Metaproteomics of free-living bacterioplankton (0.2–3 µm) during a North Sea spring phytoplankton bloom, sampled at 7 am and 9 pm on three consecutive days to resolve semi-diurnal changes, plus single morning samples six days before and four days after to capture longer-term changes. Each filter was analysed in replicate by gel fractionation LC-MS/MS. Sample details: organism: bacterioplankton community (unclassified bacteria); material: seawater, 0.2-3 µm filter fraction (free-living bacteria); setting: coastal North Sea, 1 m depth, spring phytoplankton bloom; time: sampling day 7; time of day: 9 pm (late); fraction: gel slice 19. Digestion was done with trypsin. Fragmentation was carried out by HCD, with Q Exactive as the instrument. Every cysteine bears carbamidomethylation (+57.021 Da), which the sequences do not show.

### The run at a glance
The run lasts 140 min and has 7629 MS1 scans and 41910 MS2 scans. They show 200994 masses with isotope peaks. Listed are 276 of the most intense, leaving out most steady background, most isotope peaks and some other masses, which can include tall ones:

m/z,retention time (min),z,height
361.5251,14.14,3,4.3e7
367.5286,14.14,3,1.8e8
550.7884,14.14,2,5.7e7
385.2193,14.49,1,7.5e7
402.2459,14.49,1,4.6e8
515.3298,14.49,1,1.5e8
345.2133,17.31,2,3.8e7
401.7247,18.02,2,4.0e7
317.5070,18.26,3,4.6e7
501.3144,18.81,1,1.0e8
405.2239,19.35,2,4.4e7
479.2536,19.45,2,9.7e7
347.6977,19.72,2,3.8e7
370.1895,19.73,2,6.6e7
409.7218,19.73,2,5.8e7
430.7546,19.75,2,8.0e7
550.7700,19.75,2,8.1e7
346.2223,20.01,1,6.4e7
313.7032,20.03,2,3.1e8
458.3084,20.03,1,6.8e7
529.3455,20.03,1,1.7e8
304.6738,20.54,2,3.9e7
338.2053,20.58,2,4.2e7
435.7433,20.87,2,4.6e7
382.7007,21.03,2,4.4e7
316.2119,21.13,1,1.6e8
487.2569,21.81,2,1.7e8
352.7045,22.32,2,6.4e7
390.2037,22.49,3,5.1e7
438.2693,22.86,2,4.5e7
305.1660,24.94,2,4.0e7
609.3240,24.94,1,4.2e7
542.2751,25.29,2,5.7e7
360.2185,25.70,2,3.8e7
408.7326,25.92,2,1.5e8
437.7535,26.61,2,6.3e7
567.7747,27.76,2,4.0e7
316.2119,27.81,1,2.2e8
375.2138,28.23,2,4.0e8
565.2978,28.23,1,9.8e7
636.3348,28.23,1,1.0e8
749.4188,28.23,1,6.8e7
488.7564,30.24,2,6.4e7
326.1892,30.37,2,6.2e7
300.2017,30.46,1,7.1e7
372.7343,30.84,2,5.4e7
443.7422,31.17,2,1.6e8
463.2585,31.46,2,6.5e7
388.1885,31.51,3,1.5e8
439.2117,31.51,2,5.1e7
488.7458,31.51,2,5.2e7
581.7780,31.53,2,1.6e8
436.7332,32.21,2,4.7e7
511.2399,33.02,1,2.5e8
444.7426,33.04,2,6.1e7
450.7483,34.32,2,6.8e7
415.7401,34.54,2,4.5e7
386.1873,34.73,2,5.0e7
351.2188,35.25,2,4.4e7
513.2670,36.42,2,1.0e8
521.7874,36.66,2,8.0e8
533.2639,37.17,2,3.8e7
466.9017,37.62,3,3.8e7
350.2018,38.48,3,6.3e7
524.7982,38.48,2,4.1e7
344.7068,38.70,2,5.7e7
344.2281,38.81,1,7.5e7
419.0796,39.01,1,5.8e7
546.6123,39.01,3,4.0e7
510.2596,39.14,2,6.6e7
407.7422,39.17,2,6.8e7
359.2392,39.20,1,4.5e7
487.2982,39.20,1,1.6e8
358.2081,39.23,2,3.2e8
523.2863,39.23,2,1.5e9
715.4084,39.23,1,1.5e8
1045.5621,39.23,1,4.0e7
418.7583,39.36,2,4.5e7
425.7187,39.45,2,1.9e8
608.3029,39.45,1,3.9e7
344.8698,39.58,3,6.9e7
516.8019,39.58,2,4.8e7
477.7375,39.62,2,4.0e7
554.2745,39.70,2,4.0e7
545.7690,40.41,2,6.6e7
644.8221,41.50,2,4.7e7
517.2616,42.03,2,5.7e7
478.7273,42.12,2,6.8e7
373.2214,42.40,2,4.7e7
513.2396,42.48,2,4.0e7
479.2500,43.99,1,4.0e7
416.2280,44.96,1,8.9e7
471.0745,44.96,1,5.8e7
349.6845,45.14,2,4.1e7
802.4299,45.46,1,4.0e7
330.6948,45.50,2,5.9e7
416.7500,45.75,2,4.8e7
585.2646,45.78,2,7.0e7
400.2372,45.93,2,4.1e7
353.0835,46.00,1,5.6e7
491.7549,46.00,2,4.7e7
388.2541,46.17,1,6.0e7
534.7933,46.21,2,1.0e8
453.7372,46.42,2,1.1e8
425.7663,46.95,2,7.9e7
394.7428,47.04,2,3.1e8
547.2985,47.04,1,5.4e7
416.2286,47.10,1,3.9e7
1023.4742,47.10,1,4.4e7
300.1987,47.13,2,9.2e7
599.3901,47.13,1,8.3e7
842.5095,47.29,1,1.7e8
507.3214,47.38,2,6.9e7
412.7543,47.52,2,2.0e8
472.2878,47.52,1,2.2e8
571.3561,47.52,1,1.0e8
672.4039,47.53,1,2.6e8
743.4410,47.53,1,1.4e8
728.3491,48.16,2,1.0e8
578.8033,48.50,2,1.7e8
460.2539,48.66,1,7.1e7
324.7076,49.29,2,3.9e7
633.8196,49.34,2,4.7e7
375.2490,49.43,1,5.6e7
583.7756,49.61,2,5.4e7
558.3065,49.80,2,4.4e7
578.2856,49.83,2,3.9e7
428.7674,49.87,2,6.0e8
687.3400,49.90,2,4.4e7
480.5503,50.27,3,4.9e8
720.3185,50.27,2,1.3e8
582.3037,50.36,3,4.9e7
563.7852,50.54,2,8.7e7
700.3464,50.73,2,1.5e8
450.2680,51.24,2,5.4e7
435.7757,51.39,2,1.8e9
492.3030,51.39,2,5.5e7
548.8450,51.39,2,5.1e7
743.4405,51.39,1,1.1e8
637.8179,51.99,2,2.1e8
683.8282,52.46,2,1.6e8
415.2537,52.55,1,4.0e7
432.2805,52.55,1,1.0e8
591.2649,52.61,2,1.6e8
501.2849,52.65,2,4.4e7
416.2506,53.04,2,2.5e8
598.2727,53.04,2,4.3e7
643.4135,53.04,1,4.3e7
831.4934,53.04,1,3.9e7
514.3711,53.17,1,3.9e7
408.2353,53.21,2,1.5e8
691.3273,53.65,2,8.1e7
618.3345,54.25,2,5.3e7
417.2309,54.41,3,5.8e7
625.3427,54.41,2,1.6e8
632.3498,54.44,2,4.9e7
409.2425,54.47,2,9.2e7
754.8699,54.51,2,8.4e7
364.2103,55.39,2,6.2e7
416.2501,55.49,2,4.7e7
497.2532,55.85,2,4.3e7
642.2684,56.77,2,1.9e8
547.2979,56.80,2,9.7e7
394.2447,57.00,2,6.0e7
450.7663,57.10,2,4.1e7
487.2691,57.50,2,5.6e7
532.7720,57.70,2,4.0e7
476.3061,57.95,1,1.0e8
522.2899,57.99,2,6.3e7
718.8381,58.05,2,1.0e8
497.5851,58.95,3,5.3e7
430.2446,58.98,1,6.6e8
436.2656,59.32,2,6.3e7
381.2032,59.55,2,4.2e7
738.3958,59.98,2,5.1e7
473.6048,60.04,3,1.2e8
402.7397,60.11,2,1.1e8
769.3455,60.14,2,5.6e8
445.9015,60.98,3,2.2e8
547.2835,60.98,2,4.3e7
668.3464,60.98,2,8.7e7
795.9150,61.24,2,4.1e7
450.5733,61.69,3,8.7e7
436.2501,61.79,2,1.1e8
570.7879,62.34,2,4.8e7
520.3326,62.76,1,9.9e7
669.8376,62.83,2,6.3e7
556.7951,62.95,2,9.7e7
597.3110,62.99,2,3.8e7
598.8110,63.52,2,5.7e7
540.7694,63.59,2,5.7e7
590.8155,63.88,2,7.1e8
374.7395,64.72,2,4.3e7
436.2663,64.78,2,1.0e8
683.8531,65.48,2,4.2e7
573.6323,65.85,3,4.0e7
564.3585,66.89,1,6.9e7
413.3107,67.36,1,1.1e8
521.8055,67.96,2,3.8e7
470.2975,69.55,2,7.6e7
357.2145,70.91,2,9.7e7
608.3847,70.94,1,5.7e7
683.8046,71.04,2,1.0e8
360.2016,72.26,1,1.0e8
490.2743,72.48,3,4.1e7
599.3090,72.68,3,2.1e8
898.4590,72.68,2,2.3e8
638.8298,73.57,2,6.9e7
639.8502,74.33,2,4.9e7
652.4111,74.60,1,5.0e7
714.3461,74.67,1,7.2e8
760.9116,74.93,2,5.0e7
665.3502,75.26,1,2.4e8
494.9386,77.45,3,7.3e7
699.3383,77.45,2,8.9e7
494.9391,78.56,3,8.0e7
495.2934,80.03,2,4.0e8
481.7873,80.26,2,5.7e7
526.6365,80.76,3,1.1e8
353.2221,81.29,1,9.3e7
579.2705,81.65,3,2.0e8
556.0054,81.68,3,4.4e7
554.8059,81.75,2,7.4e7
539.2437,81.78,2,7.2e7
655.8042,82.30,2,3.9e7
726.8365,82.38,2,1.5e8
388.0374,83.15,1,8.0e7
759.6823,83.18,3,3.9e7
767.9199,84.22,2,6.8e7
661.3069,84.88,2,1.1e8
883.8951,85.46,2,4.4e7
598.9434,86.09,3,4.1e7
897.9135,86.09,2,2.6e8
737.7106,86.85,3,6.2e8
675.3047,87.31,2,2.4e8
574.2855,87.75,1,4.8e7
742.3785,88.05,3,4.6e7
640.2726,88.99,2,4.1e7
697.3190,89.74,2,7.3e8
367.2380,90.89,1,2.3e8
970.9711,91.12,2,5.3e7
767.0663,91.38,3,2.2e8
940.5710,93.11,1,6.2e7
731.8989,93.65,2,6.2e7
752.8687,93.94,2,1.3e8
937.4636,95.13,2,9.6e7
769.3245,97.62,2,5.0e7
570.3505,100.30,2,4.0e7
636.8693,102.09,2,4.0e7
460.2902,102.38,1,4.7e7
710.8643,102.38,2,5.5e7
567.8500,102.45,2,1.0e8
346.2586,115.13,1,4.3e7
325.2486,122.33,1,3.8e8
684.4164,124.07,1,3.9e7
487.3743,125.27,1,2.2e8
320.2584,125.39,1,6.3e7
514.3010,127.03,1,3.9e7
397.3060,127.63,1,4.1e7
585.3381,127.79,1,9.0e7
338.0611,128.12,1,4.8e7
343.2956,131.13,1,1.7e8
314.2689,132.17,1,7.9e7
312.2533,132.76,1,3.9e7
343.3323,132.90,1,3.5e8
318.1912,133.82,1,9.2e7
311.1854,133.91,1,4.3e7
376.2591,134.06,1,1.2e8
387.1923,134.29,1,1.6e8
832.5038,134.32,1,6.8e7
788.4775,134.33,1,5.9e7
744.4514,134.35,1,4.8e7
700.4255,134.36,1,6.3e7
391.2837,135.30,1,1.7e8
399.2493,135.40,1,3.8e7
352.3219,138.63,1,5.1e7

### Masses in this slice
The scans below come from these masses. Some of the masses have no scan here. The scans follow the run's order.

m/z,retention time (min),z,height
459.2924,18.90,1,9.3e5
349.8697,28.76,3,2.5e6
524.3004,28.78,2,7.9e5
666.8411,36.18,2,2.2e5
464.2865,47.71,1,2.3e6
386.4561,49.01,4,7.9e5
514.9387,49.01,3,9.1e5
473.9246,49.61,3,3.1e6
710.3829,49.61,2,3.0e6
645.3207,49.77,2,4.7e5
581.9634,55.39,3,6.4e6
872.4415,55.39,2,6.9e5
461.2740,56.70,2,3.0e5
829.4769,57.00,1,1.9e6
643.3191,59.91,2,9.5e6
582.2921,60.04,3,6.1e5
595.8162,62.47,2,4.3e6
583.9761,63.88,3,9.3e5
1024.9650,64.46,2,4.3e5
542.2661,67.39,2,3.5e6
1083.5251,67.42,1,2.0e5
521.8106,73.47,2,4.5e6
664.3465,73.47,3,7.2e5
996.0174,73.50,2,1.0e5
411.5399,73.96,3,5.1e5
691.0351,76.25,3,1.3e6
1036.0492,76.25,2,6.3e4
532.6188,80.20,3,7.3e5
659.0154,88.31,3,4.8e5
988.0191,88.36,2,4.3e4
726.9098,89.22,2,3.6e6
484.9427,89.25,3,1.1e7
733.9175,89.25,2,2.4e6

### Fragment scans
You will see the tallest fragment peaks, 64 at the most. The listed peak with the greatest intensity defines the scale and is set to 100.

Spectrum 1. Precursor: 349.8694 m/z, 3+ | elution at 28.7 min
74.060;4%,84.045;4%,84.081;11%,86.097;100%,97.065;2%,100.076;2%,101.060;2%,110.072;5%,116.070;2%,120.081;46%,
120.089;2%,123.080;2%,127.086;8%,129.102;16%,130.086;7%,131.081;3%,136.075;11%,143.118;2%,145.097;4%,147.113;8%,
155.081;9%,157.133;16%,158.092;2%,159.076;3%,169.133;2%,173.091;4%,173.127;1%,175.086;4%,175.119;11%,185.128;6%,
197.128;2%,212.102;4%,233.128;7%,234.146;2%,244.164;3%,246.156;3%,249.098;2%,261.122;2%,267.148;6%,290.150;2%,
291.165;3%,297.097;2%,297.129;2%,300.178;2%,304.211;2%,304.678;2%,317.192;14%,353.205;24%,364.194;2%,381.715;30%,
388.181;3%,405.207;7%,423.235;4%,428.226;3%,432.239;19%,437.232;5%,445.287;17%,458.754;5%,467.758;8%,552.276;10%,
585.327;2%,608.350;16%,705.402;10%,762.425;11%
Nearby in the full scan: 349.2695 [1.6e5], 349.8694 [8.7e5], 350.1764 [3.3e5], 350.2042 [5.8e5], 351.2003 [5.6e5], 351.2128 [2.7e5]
Candidates, best first:
1. LATGPYKAAR [almost certain, 99%]
What each peak is: 86.097: imm. L/I, 381.715: y7²⁺, 353.205: y6²⁺, 432.239: y8²⁺, 445.287: y4, 608.350: y5, 157.133: a2, 317.192: y3, 136.075: imm. Y, 762.425: y7, 175.119: y1, 84.081: imm. K-NH3, 705.402: y6, 155.081: internal GP, 467.758: y9²⁺, 127.086: internal GP-CO, 233.128: internal PY-CO, 185.128: b2, 458.754: y9-H2O²⁺, 74.060: imm. T, 173.091: internal AT, 145.097: internal AT-CO, 423.235: y8-H2O²⁺, 159.076: internal TG, 246.156: y2, 131.081: internal TG-CO, 304.678: y5²⁺, 158.092: y1-NH3, 261.122: internal PY

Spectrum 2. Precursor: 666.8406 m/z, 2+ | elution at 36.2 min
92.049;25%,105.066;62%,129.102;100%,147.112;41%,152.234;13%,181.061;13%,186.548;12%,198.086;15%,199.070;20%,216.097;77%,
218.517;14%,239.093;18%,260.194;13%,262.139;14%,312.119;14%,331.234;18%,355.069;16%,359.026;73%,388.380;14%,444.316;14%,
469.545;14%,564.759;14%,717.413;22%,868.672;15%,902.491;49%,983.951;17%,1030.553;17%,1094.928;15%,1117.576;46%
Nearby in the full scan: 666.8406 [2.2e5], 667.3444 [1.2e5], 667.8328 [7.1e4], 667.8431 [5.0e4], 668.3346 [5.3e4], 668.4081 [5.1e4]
Candidates, best first:
1. SQSQGQASDIAIK [almost certain, 99%]
What each peak is: 129.102: y1-H2O, 216.097: b2, 902.491: y9, 1117.576: y11, 147.112: y1, 717.413: y7, 199.070: b2-NH3, 331.234: y3, 1030.553: y10, 198.086: b2-H2O, 444.316: y4, 260.194: y2

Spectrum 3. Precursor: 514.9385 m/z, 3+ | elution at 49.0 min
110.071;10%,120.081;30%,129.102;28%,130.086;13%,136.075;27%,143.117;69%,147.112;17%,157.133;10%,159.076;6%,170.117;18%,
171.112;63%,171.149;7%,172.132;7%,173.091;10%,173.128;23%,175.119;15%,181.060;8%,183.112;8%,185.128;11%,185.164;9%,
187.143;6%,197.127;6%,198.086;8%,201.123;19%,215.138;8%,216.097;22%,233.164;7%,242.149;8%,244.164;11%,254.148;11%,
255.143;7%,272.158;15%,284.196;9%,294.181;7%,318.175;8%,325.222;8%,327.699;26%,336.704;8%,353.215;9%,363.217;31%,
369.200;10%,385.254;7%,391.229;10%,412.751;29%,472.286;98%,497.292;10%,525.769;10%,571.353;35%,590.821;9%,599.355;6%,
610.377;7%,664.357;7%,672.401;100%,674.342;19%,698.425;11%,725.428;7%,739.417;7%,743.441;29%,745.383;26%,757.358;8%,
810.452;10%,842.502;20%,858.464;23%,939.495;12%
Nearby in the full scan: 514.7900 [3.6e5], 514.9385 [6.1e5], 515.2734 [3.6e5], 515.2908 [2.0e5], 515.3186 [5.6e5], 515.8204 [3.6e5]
Candidates, best first:
1. SQFLQEAEIKHGR [highly likely, 90%]
What each peak is: 120.081: imm. F, 216.097: b2, 175.119: y1, 939.495: y8, 497.292: y4, 110.071: imm. H, 525.769: y9-NH3²⁺, 369.200: y3, 810.452: y7, 590.821: y10²⁺, 198.086: b2-H2O, 739.417: y6, 610.377: y5, 664.357: y11²⁺

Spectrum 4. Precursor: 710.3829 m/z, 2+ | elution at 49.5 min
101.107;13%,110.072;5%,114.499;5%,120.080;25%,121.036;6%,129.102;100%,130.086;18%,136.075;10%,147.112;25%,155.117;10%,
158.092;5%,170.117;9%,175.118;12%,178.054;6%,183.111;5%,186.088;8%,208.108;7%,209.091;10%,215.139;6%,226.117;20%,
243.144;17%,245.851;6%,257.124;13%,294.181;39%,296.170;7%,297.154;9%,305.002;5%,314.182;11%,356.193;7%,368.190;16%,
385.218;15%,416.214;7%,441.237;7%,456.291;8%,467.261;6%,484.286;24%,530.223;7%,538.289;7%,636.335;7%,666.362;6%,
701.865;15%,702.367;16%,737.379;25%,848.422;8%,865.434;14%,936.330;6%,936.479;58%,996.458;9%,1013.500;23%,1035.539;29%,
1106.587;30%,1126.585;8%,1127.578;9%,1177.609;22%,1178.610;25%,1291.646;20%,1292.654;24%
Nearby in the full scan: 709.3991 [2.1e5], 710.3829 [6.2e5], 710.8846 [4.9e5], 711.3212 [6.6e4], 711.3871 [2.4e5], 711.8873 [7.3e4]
Candidates, best first:
1. KNAAVAQTNDIFK [almost certain, 99%]
What each peak is: 129.102: y1-H2O, 936.479: y8, 294.181: y2, 1106.587: y10, 1035.539: y9, 147.112: y1, 1178.610: y11 13C, 120.080: imm. F, 737.379: y6, 484.286: b5, 1292.654: y12 13C, 1013.500: b10, 1177.609: y11, 226.117: b2-NH3, 1291.646: y12, 130.086: y1-NH3, 243.144: b2, 368.190: b4-NH3, 702.367: parent-NH3²⁺ 13C, 385.218: b4, 701.865: parent-NH3²⁺, 865.434: y7, 101.107: a1, 257.124: internal NAA, 314.182: b3, 297.154: b3-NH3, 996.458: b10-NH3, 1127.578: b11 13C, 848.422: y7-NH3, 1126.585: b11, 456.291: a5, 186.088: internal NA, 636.335: y5, 296.170: b3-H2O, 356.193: internal NAAV, 538.289: b6-NH3, 666.362: b7-NH3, 467.261: b5-NH3, 158.092: internal NA-CO

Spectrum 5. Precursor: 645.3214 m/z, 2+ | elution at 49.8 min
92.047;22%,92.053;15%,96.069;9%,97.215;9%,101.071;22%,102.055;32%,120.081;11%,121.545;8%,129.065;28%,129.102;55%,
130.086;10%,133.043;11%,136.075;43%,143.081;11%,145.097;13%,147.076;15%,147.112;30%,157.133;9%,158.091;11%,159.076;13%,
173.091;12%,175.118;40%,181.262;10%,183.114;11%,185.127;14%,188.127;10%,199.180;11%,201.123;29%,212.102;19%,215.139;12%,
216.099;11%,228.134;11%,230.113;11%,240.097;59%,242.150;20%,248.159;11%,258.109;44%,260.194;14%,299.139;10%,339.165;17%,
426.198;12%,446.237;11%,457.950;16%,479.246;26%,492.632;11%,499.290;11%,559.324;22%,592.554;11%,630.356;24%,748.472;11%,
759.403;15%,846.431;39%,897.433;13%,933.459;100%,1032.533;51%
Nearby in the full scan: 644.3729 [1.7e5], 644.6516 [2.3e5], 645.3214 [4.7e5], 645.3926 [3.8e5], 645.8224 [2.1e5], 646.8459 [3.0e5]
Candidates, best first:
1. EQVSSEALEAAR [almost certain, 99%]
What each peak is: 933.459: y9, 240.097: b2-H2O, 1032.533: y10, 258.109: b2, 175.118: y1, 846.431: y8, 102.055: a1, 630.356: y6, 101.071: imm. Q, 559.324: y5, 339.165: b3-H2O, 759.403: y7, 185.127: internal AL, 426.198: b4-H2O, 446.237: y4, 143.081: internal AA, 228.134: internal QV, 230.113: a2, 158.091: y1-NH3, 157.133: internal AL-CO

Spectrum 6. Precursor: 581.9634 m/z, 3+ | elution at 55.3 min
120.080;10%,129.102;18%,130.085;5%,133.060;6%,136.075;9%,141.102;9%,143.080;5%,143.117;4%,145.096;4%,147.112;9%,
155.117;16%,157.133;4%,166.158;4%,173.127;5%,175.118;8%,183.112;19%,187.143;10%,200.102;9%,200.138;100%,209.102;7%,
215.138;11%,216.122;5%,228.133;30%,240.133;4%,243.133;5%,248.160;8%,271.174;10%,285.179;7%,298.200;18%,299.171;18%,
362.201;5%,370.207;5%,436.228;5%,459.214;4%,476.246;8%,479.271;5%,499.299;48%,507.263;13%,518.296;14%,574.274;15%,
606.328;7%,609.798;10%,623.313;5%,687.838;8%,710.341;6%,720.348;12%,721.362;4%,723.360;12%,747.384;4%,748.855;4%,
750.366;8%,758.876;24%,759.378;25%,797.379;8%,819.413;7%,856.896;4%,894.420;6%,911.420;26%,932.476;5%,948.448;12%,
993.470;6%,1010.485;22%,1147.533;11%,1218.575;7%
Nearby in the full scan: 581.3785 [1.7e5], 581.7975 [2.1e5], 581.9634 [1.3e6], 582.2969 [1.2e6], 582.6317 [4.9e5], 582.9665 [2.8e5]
Candidates, best first:
1. NIAAGVAHVNSSFNNTK [almost certain, 99%]
What each peak is: 200.138: a2, 228.133: b2, 911.420: y8, 759.378: y15²⁺ 13C, 758.876: y15²⁺, 1010.485: y9, 129.102: y1-H2O, 299.171: b3, 574.274: y10²⁺, 723.360: y14²⁺, 1147.533: y10, 120.080: imm. F, 609.798: y11²⁺, 271.174: a3, 147.112: y1, 200.102: internal AAG, 248.160: y2, 750.366: y15-NH3²⁺, 687.838: y13²⁺, 797.379: y7, 476.246: y4, 1218.575: y11, 209.102: internal AH, 993.470: y9-NH3, 710.341: y6, 130.085: y1-NH3, 143.080: internal AA, 623.313: y5, 362.201: y3, 370.207: b4, 748.855: b15²⁺, 459.214: y4-NH3

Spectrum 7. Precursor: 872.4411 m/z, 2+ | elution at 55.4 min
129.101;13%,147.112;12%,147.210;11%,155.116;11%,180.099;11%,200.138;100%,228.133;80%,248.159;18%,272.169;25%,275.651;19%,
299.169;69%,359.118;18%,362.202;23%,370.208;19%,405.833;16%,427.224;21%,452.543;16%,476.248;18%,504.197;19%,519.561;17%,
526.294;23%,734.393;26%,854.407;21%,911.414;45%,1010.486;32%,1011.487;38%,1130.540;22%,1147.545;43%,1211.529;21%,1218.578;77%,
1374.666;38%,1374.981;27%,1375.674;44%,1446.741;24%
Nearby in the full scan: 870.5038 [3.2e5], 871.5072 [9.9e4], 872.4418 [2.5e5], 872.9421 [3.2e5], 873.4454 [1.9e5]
Same neutral mass as scan 6, in a different charge state and at about the same time. Recurring here: scan 6's y1, y2, y3, y4, y8, y9, y10 and y11.
Candidates, best first:
1. NIAAGVAHVNSSFNNTK [almost certain, 99%]
What each peak is: 200.138: a2, 228.133: b2, 1218.578: y11, 299.169: b3, 911.414: y8, 1375.674: y13 13C, 1147.545: y10, 1374.666: y13, 1011.487: y9 13C, 1010.486: y9, 734.393: b8, 526.294: b6, 362.202: y3, 427.224: b5, 370.208: b4, 248.159: y2, 476.248: y4, 129.101: y1-H2O, 147.112: y1

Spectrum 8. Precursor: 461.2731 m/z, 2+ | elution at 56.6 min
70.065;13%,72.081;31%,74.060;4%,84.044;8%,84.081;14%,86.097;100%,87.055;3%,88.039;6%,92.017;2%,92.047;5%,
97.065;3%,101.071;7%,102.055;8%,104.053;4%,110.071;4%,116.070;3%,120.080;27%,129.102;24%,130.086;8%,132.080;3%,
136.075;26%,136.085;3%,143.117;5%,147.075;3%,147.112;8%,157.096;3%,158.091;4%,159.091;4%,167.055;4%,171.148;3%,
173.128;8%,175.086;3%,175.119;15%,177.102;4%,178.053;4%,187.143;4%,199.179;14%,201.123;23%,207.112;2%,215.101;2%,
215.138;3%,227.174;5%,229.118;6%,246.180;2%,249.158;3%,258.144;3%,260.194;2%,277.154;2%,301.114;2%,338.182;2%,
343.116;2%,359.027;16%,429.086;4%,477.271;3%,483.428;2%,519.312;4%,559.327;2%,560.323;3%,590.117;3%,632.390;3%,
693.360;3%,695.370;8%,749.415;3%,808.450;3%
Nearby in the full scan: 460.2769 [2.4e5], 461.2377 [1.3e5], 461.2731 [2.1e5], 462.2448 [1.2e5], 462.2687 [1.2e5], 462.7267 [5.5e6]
Candidates, best first: unknown

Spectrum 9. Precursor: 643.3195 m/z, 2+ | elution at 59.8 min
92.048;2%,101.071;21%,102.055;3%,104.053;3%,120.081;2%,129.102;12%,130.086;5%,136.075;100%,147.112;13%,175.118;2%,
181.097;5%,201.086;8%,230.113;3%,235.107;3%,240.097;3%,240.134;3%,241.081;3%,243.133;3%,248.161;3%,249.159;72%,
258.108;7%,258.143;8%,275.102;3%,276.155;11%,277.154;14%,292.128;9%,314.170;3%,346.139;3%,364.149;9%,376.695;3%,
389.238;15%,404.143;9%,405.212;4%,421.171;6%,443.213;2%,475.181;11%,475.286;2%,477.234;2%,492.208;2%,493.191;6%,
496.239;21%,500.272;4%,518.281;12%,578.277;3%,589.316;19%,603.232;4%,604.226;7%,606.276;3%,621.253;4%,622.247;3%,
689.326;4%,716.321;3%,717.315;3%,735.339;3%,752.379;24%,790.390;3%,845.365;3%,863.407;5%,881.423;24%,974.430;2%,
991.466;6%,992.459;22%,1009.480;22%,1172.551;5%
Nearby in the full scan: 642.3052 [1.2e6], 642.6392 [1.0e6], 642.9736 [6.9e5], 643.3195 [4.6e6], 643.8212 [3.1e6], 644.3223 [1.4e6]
Candidates, best first:
1. LYQEYAEIEK [almost certain, 99%]
What each peak is: 136.075: imm. Y, 249.159: a2, 881.423: y7, 752.379: y6, 1009.480: y8, 101.071: imm. Q, 496.239: y8-H2O²⁺, 589.316: y5, 389.238: y3, 277.154: b2, 147.112: y1, 518.281: y4, 129.102: y1-H2O, 276.155: y2, 292.128: internal YQ, 364.149: internal EYA, 258.143: y2-H2O, 201.086: internal AE, 258.108: internal QE, 421.171: internal YQE, 493.191: internal EYAE, 991.466: y8-H2O, 130.086: y1-NH3, 1172.551: y9, 863.407: y7-H2O, 500.272: y4-H2O, 405.212: b3, 314.170: internal AEI, 243.133: internal EI, 240.097: internal QE-H2O, 235.107: internal YA, 376.695: y6²⁺, 230.113: internal QE-CO, 102.055: imm. E, 346.139: internal EYA-H2O, 443.213: internal AEIE, 492.208: internal QEYA, 477.234: internal YAEI

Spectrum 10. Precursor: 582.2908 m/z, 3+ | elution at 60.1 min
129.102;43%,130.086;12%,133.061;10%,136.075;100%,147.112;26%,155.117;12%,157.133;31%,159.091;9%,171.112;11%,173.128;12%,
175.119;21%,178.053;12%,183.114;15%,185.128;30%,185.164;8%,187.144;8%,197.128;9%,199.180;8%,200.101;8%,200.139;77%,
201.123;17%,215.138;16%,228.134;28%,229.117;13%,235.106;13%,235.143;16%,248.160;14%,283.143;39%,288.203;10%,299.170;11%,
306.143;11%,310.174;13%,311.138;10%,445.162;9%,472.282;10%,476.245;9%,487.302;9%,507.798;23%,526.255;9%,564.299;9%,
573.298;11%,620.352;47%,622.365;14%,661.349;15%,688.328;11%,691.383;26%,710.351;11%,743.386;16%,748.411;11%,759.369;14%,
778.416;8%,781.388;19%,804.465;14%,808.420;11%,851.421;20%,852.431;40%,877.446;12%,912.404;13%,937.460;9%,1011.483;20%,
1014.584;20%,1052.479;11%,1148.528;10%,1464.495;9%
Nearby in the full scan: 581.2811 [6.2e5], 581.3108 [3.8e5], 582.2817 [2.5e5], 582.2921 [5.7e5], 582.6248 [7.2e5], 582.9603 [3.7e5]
Relative to scan 6, this peptide measures about 0.98 Da heavier. Recurring here: scan 6's b2, b3, y1, y2, y4 and y6. Moved by the same mass, divided by the ion's charge: that scan's y8 to 912.404, y10 to 1148.528, y13²⁺ to 688.328, y15²⁺ to 759.369.
Candidates, best first:
1. NIAAGVAHVN[Deamidated]SSFNNTK [highly likely, 95%]
What each peak is: 200.139: a2, 129.102: y1-H2O, 228.134: b2, 147.112: y1, 248.160: y2, 759.369: y15²⁺, 912.404: y8, 130.086: y1-NH3, 299.170: b3, 710.351: y6, 688.328: y13²⁺, 1148.528: y10, 476.245: y4, 200.101: internal AAG

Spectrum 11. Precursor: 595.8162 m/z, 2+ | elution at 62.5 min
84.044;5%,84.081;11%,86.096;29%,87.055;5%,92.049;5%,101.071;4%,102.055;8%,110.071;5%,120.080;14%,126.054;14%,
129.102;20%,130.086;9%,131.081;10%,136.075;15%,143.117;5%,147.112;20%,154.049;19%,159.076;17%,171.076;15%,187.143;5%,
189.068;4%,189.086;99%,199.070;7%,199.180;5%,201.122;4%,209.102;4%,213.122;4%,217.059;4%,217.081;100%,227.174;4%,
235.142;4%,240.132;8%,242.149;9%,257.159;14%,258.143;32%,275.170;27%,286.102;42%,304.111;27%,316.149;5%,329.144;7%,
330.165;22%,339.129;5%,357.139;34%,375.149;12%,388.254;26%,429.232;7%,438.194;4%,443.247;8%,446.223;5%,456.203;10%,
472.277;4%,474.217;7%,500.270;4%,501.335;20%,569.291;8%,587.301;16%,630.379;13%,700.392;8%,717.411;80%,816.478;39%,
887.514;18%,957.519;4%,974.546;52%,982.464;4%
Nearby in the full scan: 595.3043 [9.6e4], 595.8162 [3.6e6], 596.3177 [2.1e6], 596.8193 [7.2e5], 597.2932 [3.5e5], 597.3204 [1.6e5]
Candidates, best first:
1. ESVASIVSVGDK [less likely, 35%]
What each peak is: 217.081: b2, 189.086: a2, 717.411: y7, 974.546: y10, 258.143: internal SVA, 86.096: imm. L/I, 147.112: y1, 129.102: y1-H2O, 159.076: internal AS, 587.301: b6, 84.081: imm. K-NH3, 456.203: b5-H2O, 131.081: internal AS-CO, 130.086: y1-NH3, 102.055: a1, 240.132: internal SVA-H2O, 569.291: b6-H2O, 199.070: b2-H2O, 474.217: b5, 316.149: b3, 84.044: imm. E-H2O, 446.223: a5, 957.519: y10-NH3, 201.122: internal SI

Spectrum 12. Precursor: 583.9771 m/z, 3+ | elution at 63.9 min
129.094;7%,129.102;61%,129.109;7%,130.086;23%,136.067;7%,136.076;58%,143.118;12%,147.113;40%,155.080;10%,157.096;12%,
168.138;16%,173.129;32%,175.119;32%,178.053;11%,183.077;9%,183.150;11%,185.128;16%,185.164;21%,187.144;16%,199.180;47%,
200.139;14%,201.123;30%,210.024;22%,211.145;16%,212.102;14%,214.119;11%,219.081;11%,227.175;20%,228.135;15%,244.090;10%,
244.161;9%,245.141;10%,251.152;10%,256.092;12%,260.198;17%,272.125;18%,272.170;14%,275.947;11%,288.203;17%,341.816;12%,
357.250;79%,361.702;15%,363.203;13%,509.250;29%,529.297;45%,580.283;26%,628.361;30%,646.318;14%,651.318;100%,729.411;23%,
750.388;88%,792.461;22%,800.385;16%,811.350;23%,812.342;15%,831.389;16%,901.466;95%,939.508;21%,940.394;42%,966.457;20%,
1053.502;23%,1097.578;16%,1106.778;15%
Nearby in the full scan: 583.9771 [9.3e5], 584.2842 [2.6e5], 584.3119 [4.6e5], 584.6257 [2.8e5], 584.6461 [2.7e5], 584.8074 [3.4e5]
Candidates, best first:
1. SNVHAAAVVGDTVGDPLK [almost certain, 99%]
What each peak is: 651.318: b7, 901.466: y9, 750.388: b8, 357.250: y3, 129.102: y1-H2O, 529.297: y5, 147.113: y1, 628.361: y6, 509.250: b5, 580.283: b6, 130.086: y1-NH3, 729.411: y7, 272.125: internal VGD, 260.198: y2, 214.119: internal AAA

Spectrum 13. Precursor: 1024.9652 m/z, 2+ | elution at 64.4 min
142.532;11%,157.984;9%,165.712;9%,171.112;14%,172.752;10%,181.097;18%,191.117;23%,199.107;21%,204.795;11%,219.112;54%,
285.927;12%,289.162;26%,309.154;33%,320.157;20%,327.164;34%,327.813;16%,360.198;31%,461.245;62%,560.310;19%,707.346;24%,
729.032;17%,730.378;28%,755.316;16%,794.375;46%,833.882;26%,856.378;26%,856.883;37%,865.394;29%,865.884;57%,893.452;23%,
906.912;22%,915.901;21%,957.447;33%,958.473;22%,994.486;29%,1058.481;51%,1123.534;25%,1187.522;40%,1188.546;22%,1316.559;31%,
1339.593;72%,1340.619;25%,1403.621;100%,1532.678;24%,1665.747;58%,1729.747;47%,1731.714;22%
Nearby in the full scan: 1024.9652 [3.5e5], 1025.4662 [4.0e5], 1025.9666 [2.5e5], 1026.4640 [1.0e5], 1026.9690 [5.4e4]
Candidates, best first:
1. AFTPTQSEETYSM[Oxidation]VTANR [almost certain, 99%]
What each peak is: 1403.621: y12, 461.245: y4, 219.112: b2, 1058.481: y9, 1729.747: y15, 794.375: y7, 1187.522: y10, 856.883: y15-NH3²⁺, 327.164: internal PTQ, 309.154: internal PTQ-H2O, 957.447: y8, 1316.559: y11, 360.198: y3, 994.486: y9-CH4SO, 865.394: y15²⁺, 730.378: y7-CH4SO, 856.378: y15-H2O²⁺, 289.162: y2, 1123.534: y10-CH4SO, 707.346: y6, 191.117: a2, 906.912: y16-H2O²⁺, 199.107: internal TP, 915.901: y16²⁺, 320.157: b3, 560.310: y5, 181.097: internal TP-H2O, 171.112: internal TP-CO

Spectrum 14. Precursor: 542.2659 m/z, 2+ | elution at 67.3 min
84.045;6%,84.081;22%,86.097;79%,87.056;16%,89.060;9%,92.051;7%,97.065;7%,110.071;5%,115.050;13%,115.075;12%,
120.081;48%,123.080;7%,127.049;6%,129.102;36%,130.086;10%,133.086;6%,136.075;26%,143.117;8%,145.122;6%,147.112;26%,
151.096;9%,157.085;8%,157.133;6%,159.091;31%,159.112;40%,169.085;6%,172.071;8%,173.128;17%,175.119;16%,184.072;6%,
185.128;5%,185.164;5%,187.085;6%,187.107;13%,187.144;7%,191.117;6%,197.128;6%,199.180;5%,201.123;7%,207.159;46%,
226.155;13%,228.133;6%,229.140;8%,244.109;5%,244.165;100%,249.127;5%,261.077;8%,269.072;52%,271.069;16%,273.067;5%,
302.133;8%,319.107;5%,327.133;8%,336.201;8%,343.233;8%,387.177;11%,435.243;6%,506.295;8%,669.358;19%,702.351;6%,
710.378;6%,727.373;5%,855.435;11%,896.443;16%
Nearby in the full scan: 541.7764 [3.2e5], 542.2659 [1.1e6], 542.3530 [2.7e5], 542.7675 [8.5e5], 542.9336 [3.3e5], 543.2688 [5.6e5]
Candidates, best first:
1. GGGGWYYVPK [almost certain, 99%]
What each peak is: 244.165: y2, 129.102: y1-H2O, 159.091: imm. W, 136.075: imm. Y, 147.112: y1, 84.081: imm. K-NH3, 669.358: y5, 87.056: a2, 115.050: b2, 226.155: y2-H2O, 855.435: y6, 130.086: y1-NH3, 172.071: b3, 343.233: y3, 506.295: y4

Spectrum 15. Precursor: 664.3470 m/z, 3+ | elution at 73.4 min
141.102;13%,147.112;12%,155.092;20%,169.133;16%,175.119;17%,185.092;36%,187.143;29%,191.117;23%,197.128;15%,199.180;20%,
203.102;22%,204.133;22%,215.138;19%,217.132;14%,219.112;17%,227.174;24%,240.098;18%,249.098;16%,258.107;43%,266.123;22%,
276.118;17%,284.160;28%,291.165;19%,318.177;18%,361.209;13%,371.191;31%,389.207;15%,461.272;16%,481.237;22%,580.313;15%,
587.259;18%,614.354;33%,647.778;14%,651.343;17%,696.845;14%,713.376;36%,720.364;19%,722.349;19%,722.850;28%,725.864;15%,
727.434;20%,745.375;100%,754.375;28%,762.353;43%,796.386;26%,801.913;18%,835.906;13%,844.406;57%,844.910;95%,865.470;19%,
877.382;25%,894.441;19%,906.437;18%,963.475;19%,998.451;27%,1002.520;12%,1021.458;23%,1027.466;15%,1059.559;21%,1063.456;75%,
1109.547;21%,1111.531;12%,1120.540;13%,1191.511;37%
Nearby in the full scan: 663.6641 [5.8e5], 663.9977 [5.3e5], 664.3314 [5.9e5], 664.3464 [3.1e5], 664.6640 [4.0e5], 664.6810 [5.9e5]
Candidates, best first:
1. SSTILPSM[Oxidation]VGHTIAVYNGK [almost certain, 99%]
What each peak is: 745.375: y14²⁺, 258.107: b3-H2O, 713.376: y14-CH4SO²⁺, 371.191: b4-H2O, 481.237: y4, 204.133: y2, 1059.559: y10, 894.441: b17²⁺, 865.470: y8, 801.913: y15²⁺, 318.177: y3, 276.118: b3, 651.343: y6, 580.313: y5, 389.207: b4, 696.845: y13²⁺, 361.209: a4, 1002.520: y9, 147.112: y1
Further peaks fit a co-eluting peptide: HQWDYFYNR [z=2] - 175.119: y1, 266.123: b2, 762.353: y5, 877.382: y6, 1063.456: y7, 1191.511: y8

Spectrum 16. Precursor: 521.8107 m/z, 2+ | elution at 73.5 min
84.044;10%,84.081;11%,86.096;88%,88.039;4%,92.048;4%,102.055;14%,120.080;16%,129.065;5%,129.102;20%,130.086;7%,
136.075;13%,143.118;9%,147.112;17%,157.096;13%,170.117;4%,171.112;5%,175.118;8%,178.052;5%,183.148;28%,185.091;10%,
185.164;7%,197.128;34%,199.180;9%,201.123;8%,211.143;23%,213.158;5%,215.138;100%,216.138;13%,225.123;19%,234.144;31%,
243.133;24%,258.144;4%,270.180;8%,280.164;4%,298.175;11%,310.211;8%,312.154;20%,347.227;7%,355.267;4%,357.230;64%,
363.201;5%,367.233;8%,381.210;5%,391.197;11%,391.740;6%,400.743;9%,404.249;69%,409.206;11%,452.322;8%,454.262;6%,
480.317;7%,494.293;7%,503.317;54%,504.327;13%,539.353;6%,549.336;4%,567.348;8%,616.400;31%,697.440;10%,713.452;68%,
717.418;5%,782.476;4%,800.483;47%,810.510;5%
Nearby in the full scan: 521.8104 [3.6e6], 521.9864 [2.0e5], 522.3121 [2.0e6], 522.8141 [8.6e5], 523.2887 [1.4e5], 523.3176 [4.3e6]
Candidates, best first:
1. ELSPLVGLSK [almost certain, 99%]
What each peak is: 215.138: a2, 86.096: imm. L/I, 404.249: y4, 713.452: y7, 357.230: y7²⁺, 503.317: y5, 800.483: y8, 616.400: y6, 234.144: y2, 183.148: internal PL-CO, 243.133: b2, 211.143: internal PL, 129.102: y1-H2O, 312.154: b3-H2O, 225.123: b2-H2O, 147.112: y1, 102.055: a1, 157.096: internal VG, 84.081: imm. K-NH3, 298.175: internal LSP, 409.206: b4-H2O, 84.044: imm. E-H2O, 185.091: internal SP, 400.743: y8²⁺, 143.118: internal GL-CO, 201.123: internal LS, 567.348: internal PLVGLS, 310.211: internal PLV, 270.180: internal LVG, 367.233: internal PLVG, 185.164: internal LV-CO, 347.227: y3, 130.086: y1-NH3, 480.317: internal PLVGL, 391.740: y8-H2O²⁺, 213.158: internal LV, 171.112: internal GL, 280.164: internal LSP-H2O, 258.144: internal GLS, 782.476: y8-H2O

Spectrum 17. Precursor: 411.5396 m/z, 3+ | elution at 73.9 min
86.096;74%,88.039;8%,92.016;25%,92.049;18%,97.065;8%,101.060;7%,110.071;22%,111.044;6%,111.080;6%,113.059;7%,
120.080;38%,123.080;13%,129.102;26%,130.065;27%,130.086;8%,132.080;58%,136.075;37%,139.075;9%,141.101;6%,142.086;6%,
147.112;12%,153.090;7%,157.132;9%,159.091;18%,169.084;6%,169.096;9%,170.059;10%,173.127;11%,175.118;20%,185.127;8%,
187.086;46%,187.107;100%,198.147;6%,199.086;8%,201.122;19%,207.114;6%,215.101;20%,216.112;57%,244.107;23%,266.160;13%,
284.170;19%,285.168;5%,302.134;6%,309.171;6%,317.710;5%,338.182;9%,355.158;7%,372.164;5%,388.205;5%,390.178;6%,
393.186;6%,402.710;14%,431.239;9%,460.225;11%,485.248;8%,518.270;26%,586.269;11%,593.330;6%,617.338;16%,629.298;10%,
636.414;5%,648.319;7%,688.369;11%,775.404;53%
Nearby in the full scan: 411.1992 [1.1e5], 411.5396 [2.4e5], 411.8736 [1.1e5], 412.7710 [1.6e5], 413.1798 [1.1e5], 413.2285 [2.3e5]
Candidates, best first:
1. GWDVSAVSFHK [almost certain, 99%]
What each peak is: 216.112: a2, 775.404: y7, 120.080: imm. F, 129.102: y1-H2O, 518.270: y4, 244.107: b2, 110.071: imm. H, 284.170: y2, 159.091: imm. W, 617.338: y5, 266.160: y2-H2O, 147.112: y1, 688.369: y6, 431.239: y3, 88.039: imm. D, 130.086: y1-NH3, 309.171: y5²⁺, 302.134: internal DVS, 388.205: y7²⁺, 372.164: internal SFH

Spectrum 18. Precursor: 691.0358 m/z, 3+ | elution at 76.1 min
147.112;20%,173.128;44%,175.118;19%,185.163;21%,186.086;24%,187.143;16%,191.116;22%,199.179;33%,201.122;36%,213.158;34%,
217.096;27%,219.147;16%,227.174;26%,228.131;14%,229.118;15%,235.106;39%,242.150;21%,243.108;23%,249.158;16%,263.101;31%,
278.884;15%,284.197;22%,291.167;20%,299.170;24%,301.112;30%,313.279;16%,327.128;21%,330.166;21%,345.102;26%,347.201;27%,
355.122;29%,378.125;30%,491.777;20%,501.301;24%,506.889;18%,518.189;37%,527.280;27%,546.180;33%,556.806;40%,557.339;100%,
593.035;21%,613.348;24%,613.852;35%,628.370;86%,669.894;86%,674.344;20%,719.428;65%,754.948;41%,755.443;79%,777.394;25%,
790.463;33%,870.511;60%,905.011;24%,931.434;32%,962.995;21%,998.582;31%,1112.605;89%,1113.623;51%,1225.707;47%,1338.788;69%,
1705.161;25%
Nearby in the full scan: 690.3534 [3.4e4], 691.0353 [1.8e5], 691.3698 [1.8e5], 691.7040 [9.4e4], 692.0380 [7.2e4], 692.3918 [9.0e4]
Candidates, best first:
1. FDDNAAVLLNQNKAPIATR [almost certain, 99%]
What each peak is: 557.339: y5, 1112.605: y10, 669.894: y12²⁺, 628.370: y6, 1338.788: y12, 719.428: y13²⁺, 870.511: y8, 1225.707: y11, 754.948: y14²⁺, 556.806: y10²⁺, 235.106: a2, 613.852: y11²⁺ 13C, 213.158: internal VL, 546.180: b5-NH3, 790.463: y15²⁺, 199.179: internal LL-CO, 263.101: b2, 998.582: y9, 301.112: internal DNA, 378.125: b3, 347.201: y3, 227.174: internal LL, 345.102: internal DDN, 186.086: internal NA, 613.348: y11²⁺, 905.011: y17²⁺, 243.108: internal NQ, 284.197: internal AVL, 242.150: internal AAV, 185.163: internal VL-CO, 175.118: y1, 228.131: internal LN

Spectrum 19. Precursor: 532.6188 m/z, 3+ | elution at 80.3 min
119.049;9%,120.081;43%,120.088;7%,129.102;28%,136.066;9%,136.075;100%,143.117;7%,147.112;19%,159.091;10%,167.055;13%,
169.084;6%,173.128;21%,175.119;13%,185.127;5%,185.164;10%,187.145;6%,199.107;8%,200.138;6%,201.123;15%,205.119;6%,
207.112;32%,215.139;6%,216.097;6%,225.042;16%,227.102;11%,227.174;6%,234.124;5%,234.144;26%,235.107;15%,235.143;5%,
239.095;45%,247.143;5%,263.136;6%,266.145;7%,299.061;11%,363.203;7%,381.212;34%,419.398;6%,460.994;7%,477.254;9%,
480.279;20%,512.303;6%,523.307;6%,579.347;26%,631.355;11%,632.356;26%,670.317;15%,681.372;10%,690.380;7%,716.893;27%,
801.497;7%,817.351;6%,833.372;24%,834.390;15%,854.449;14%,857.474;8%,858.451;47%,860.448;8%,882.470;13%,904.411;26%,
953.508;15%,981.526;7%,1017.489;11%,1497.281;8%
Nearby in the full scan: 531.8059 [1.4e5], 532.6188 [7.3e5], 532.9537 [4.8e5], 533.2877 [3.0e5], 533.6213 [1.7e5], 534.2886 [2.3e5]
Candidates, best first:
1. YAERPTEAVVVFSK [almost certain, 98%]
What each peak is: 136.075: imm. Y, 120.081: imm. F, 381.212: y3, 207.112: a2, 129.102: y1-H2O, 716.893: y13²⁺, 234.144: y2, 579.347: y5, 480.279: y4, 147.112: y1, 235.107: b2, 1017.489: b9, 681.372: y12²⁺, 363.203: y3-H2O

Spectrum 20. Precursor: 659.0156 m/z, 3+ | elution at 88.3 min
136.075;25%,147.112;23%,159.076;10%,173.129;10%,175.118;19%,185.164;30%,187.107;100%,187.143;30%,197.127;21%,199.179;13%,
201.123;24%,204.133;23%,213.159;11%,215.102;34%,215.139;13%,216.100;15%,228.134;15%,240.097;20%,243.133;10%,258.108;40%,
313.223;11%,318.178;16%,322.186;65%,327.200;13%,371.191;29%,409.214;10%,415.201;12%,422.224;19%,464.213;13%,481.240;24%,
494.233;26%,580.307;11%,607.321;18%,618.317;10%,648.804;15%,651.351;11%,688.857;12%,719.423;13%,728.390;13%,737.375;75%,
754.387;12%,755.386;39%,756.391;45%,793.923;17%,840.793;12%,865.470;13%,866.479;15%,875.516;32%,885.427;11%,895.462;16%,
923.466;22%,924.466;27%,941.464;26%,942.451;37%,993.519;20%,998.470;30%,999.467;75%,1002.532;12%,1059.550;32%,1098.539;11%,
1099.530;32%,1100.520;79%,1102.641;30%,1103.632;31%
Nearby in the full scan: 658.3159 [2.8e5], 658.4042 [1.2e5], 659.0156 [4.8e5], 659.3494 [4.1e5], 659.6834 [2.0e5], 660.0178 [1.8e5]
Relative to scan 15, this peptide measures about 15.99 Da lighter. Recurring here: that scan's y2, y3, y4, y5, y6, y8, y9 and y10. Moved by the same mass, divided by the ion's charge: that scan's y13²⁺ to 688.857, y14²⁺ to 737.375, y15²⁺ to 793.923.
Candidates, best first:
1. SSTILPSMVGHTIAVYNGK [almost certain, 99%]
What each peak is: 187.107: y2-NH3, 737.375: y14²⁺, 258.108: b3-H2O, 1059.550: y10, 371.191: b4-H2O, 136.075: imm. Y, 481.240: y4, 147.112: y1, 204.133: y2, 793.923: y15²⁺, 318.178: y3, 464.213: y4-NH3, 865.470: y8, 688.857: y13²⁺, 1002.532: y9, 415.201: internal PSMV, 651.351: y6, 580.307: y5

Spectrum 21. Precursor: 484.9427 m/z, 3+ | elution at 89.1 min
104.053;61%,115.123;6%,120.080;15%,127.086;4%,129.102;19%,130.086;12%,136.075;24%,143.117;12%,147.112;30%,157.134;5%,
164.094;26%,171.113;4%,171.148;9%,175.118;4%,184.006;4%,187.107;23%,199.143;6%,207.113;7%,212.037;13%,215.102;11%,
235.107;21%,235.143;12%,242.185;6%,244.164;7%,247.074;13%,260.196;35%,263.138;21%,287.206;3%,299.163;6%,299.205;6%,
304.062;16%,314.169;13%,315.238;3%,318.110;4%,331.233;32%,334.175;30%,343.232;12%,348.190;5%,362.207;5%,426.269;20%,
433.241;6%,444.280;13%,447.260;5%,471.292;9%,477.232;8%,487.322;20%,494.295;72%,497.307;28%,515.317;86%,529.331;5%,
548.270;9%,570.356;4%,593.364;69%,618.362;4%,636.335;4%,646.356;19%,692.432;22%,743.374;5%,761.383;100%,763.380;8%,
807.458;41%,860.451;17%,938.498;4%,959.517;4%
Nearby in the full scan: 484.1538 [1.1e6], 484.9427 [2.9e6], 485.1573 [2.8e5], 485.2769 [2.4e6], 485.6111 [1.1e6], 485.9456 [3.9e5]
Candidates, best first:
1. KTVVAM[Oxidation]DVVYALK [almost certain, 99%]
What each peak is: 761.383: b7, 494.295: y4, 593.364: y5, 104.053: imm. M, 807.458: y7, 260.196: y2, 331.233: y3, 334.175: internal VYA, 147.112: y1, 136.075: imm. Y, 187.107: internal DV-CO, 692.432: y6, 235.107: internal YA, 263.138: internal VY, 646.356: b6, 129.102: y1-H2O, 860.451: b8, 314.169: internal DVV, 143.117: internal VA-CO, 235.143: internal VY-CO, 130.086: y1-NH3, 215.102: internal DV, 171.148: internal VV-CO, 477.232: internal DVVY, 207.113: internal YA-CO, 199.143: internal VV, 433.241: internal VVYA, 242.185: y2-H2O, 743.374: b7-H2O, 348.190: internal YAL, 362.207: internal VVY, 447.260: internal VYAL, 618.362: a6, 171.113: internal VA, 959.517: b9

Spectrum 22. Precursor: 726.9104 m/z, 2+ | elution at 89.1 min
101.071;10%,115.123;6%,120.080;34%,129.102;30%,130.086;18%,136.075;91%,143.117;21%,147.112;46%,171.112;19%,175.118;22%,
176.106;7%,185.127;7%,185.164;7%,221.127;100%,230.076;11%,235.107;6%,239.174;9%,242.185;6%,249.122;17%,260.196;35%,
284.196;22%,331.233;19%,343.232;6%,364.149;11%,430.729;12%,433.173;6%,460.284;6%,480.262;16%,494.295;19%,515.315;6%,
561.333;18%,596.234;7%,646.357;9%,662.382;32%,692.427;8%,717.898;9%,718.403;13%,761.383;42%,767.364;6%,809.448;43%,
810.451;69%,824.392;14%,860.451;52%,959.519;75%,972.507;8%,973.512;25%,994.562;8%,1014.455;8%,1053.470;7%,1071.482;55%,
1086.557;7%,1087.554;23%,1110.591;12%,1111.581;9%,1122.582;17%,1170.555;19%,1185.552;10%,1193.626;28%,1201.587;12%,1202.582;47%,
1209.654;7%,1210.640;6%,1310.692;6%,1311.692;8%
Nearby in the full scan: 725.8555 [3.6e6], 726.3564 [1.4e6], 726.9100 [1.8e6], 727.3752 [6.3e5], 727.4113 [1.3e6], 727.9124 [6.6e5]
Same neutral mass as scan 21, at another charge and at about the same time. Recurring here: scan 21's b7, b8, b9, y1, y2, y3, y4 and y6.
Candidates, best first:
1. KTVVAM[Oxidation]DVVYALK [almost certain, 99%]
What each peak is: 136.075: imm. Y, 959.519: b9, 860.451: b8, 147.112: y1, 761.383: b7, 260.196: y2, 129.102: y1-H2O, 1193.626: b11, 494.295: y4, 331.233: y3, 130.086: y1-NH3, 1122.582: b10, 480.262: b9²⁺, 718.403: parent-H2O²⁺ 13C, 430.729: b8²⁺, 646.357: b6, 717.898: parent-H2O²⁺, 692.427: y6, 242.185: y2-H2O, 433.173: internal VAM[Oxidation]D

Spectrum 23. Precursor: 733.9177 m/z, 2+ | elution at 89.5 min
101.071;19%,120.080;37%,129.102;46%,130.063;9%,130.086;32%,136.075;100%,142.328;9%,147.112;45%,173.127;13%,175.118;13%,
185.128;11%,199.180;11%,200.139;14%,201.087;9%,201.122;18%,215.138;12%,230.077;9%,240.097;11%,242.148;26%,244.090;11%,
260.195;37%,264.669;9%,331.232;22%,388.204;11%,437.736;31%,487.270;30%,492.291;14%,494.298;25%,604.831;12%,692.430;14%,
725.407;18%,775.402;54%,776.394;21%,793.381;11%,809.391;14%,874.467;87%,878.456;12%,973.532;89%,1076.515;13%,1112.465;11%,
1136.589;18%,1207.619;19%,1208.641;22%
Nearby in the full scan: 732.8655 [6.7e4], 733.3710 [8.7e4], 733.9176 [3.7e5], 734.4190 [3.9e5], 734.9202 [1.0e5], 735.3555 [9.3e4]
Candidates, best first: no reliable match

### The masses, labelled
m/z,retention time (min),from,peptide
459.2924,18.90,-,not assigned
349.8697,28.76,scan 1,LATGPYKAAR
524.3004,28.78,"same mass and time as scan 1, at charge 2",LATGPYKAAR
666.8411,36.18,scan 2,SQSQGQASDIAIK
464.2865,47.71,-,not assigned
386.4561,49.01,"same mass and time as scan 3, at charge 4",SQFLQEAEIKHGR
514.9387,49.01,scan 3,SQFLQEAEIKHGR
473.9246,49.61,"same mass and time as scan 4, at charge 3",KNAAVAQTNDIFK
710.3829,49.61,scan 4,KNAAVAQTNDIFK
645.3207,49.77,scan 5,EQVSSEALEAAR
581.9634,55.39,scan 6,NIAAGVAHVNSSFNNTK
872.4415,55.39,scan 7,NIAAGVAHVNSSFNNTK
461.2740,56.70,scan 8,not assigned
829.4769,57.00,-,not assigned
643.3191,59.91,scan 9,LYQEYAEIEK
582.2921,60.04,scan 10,NIAAGVAHVN[Deamidated]SSFNNTK
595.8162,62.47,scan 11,ESVASIVSVGDK (only a guess)
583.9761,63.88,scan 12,SNVHAAAVVGDTVGDPLK
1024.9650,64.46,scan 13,AFTPTQSEETYSM[Oxidation]VTANR
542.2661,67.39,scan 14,GGGGWYYVPK
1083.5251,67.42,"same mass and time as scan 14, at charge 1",GGGGWYYVPK
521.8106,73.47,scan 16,ELSPLVGLSK
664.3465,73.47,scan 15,SSTILPSM[Oxidation]VGHTIAVYNGK
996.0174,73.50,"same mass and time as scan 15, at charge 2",SSTILPSM[Oxidation]VGHTIAVYNGK
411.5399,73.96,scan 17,GWDVSAVSFHK
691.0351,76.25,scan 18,FDDNAAVLLNQNKAPIATR
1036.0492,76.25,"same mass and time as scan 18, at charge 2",FDDNAAVLLNQNKAPIATR
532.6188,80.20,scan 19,YAERPTEAVVVFSK
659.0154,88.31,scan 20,SSTILPSMVGHTIAVYNGK
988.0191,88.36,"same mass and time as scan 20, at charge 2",SSTILPSMVGHTIAVYNGK
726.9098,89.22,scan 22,KTVVAM[Oxidation]DVVYALK
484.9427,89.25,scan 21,KTVVAM[Oxidation]DVVYALK
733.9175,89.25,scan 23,not assigned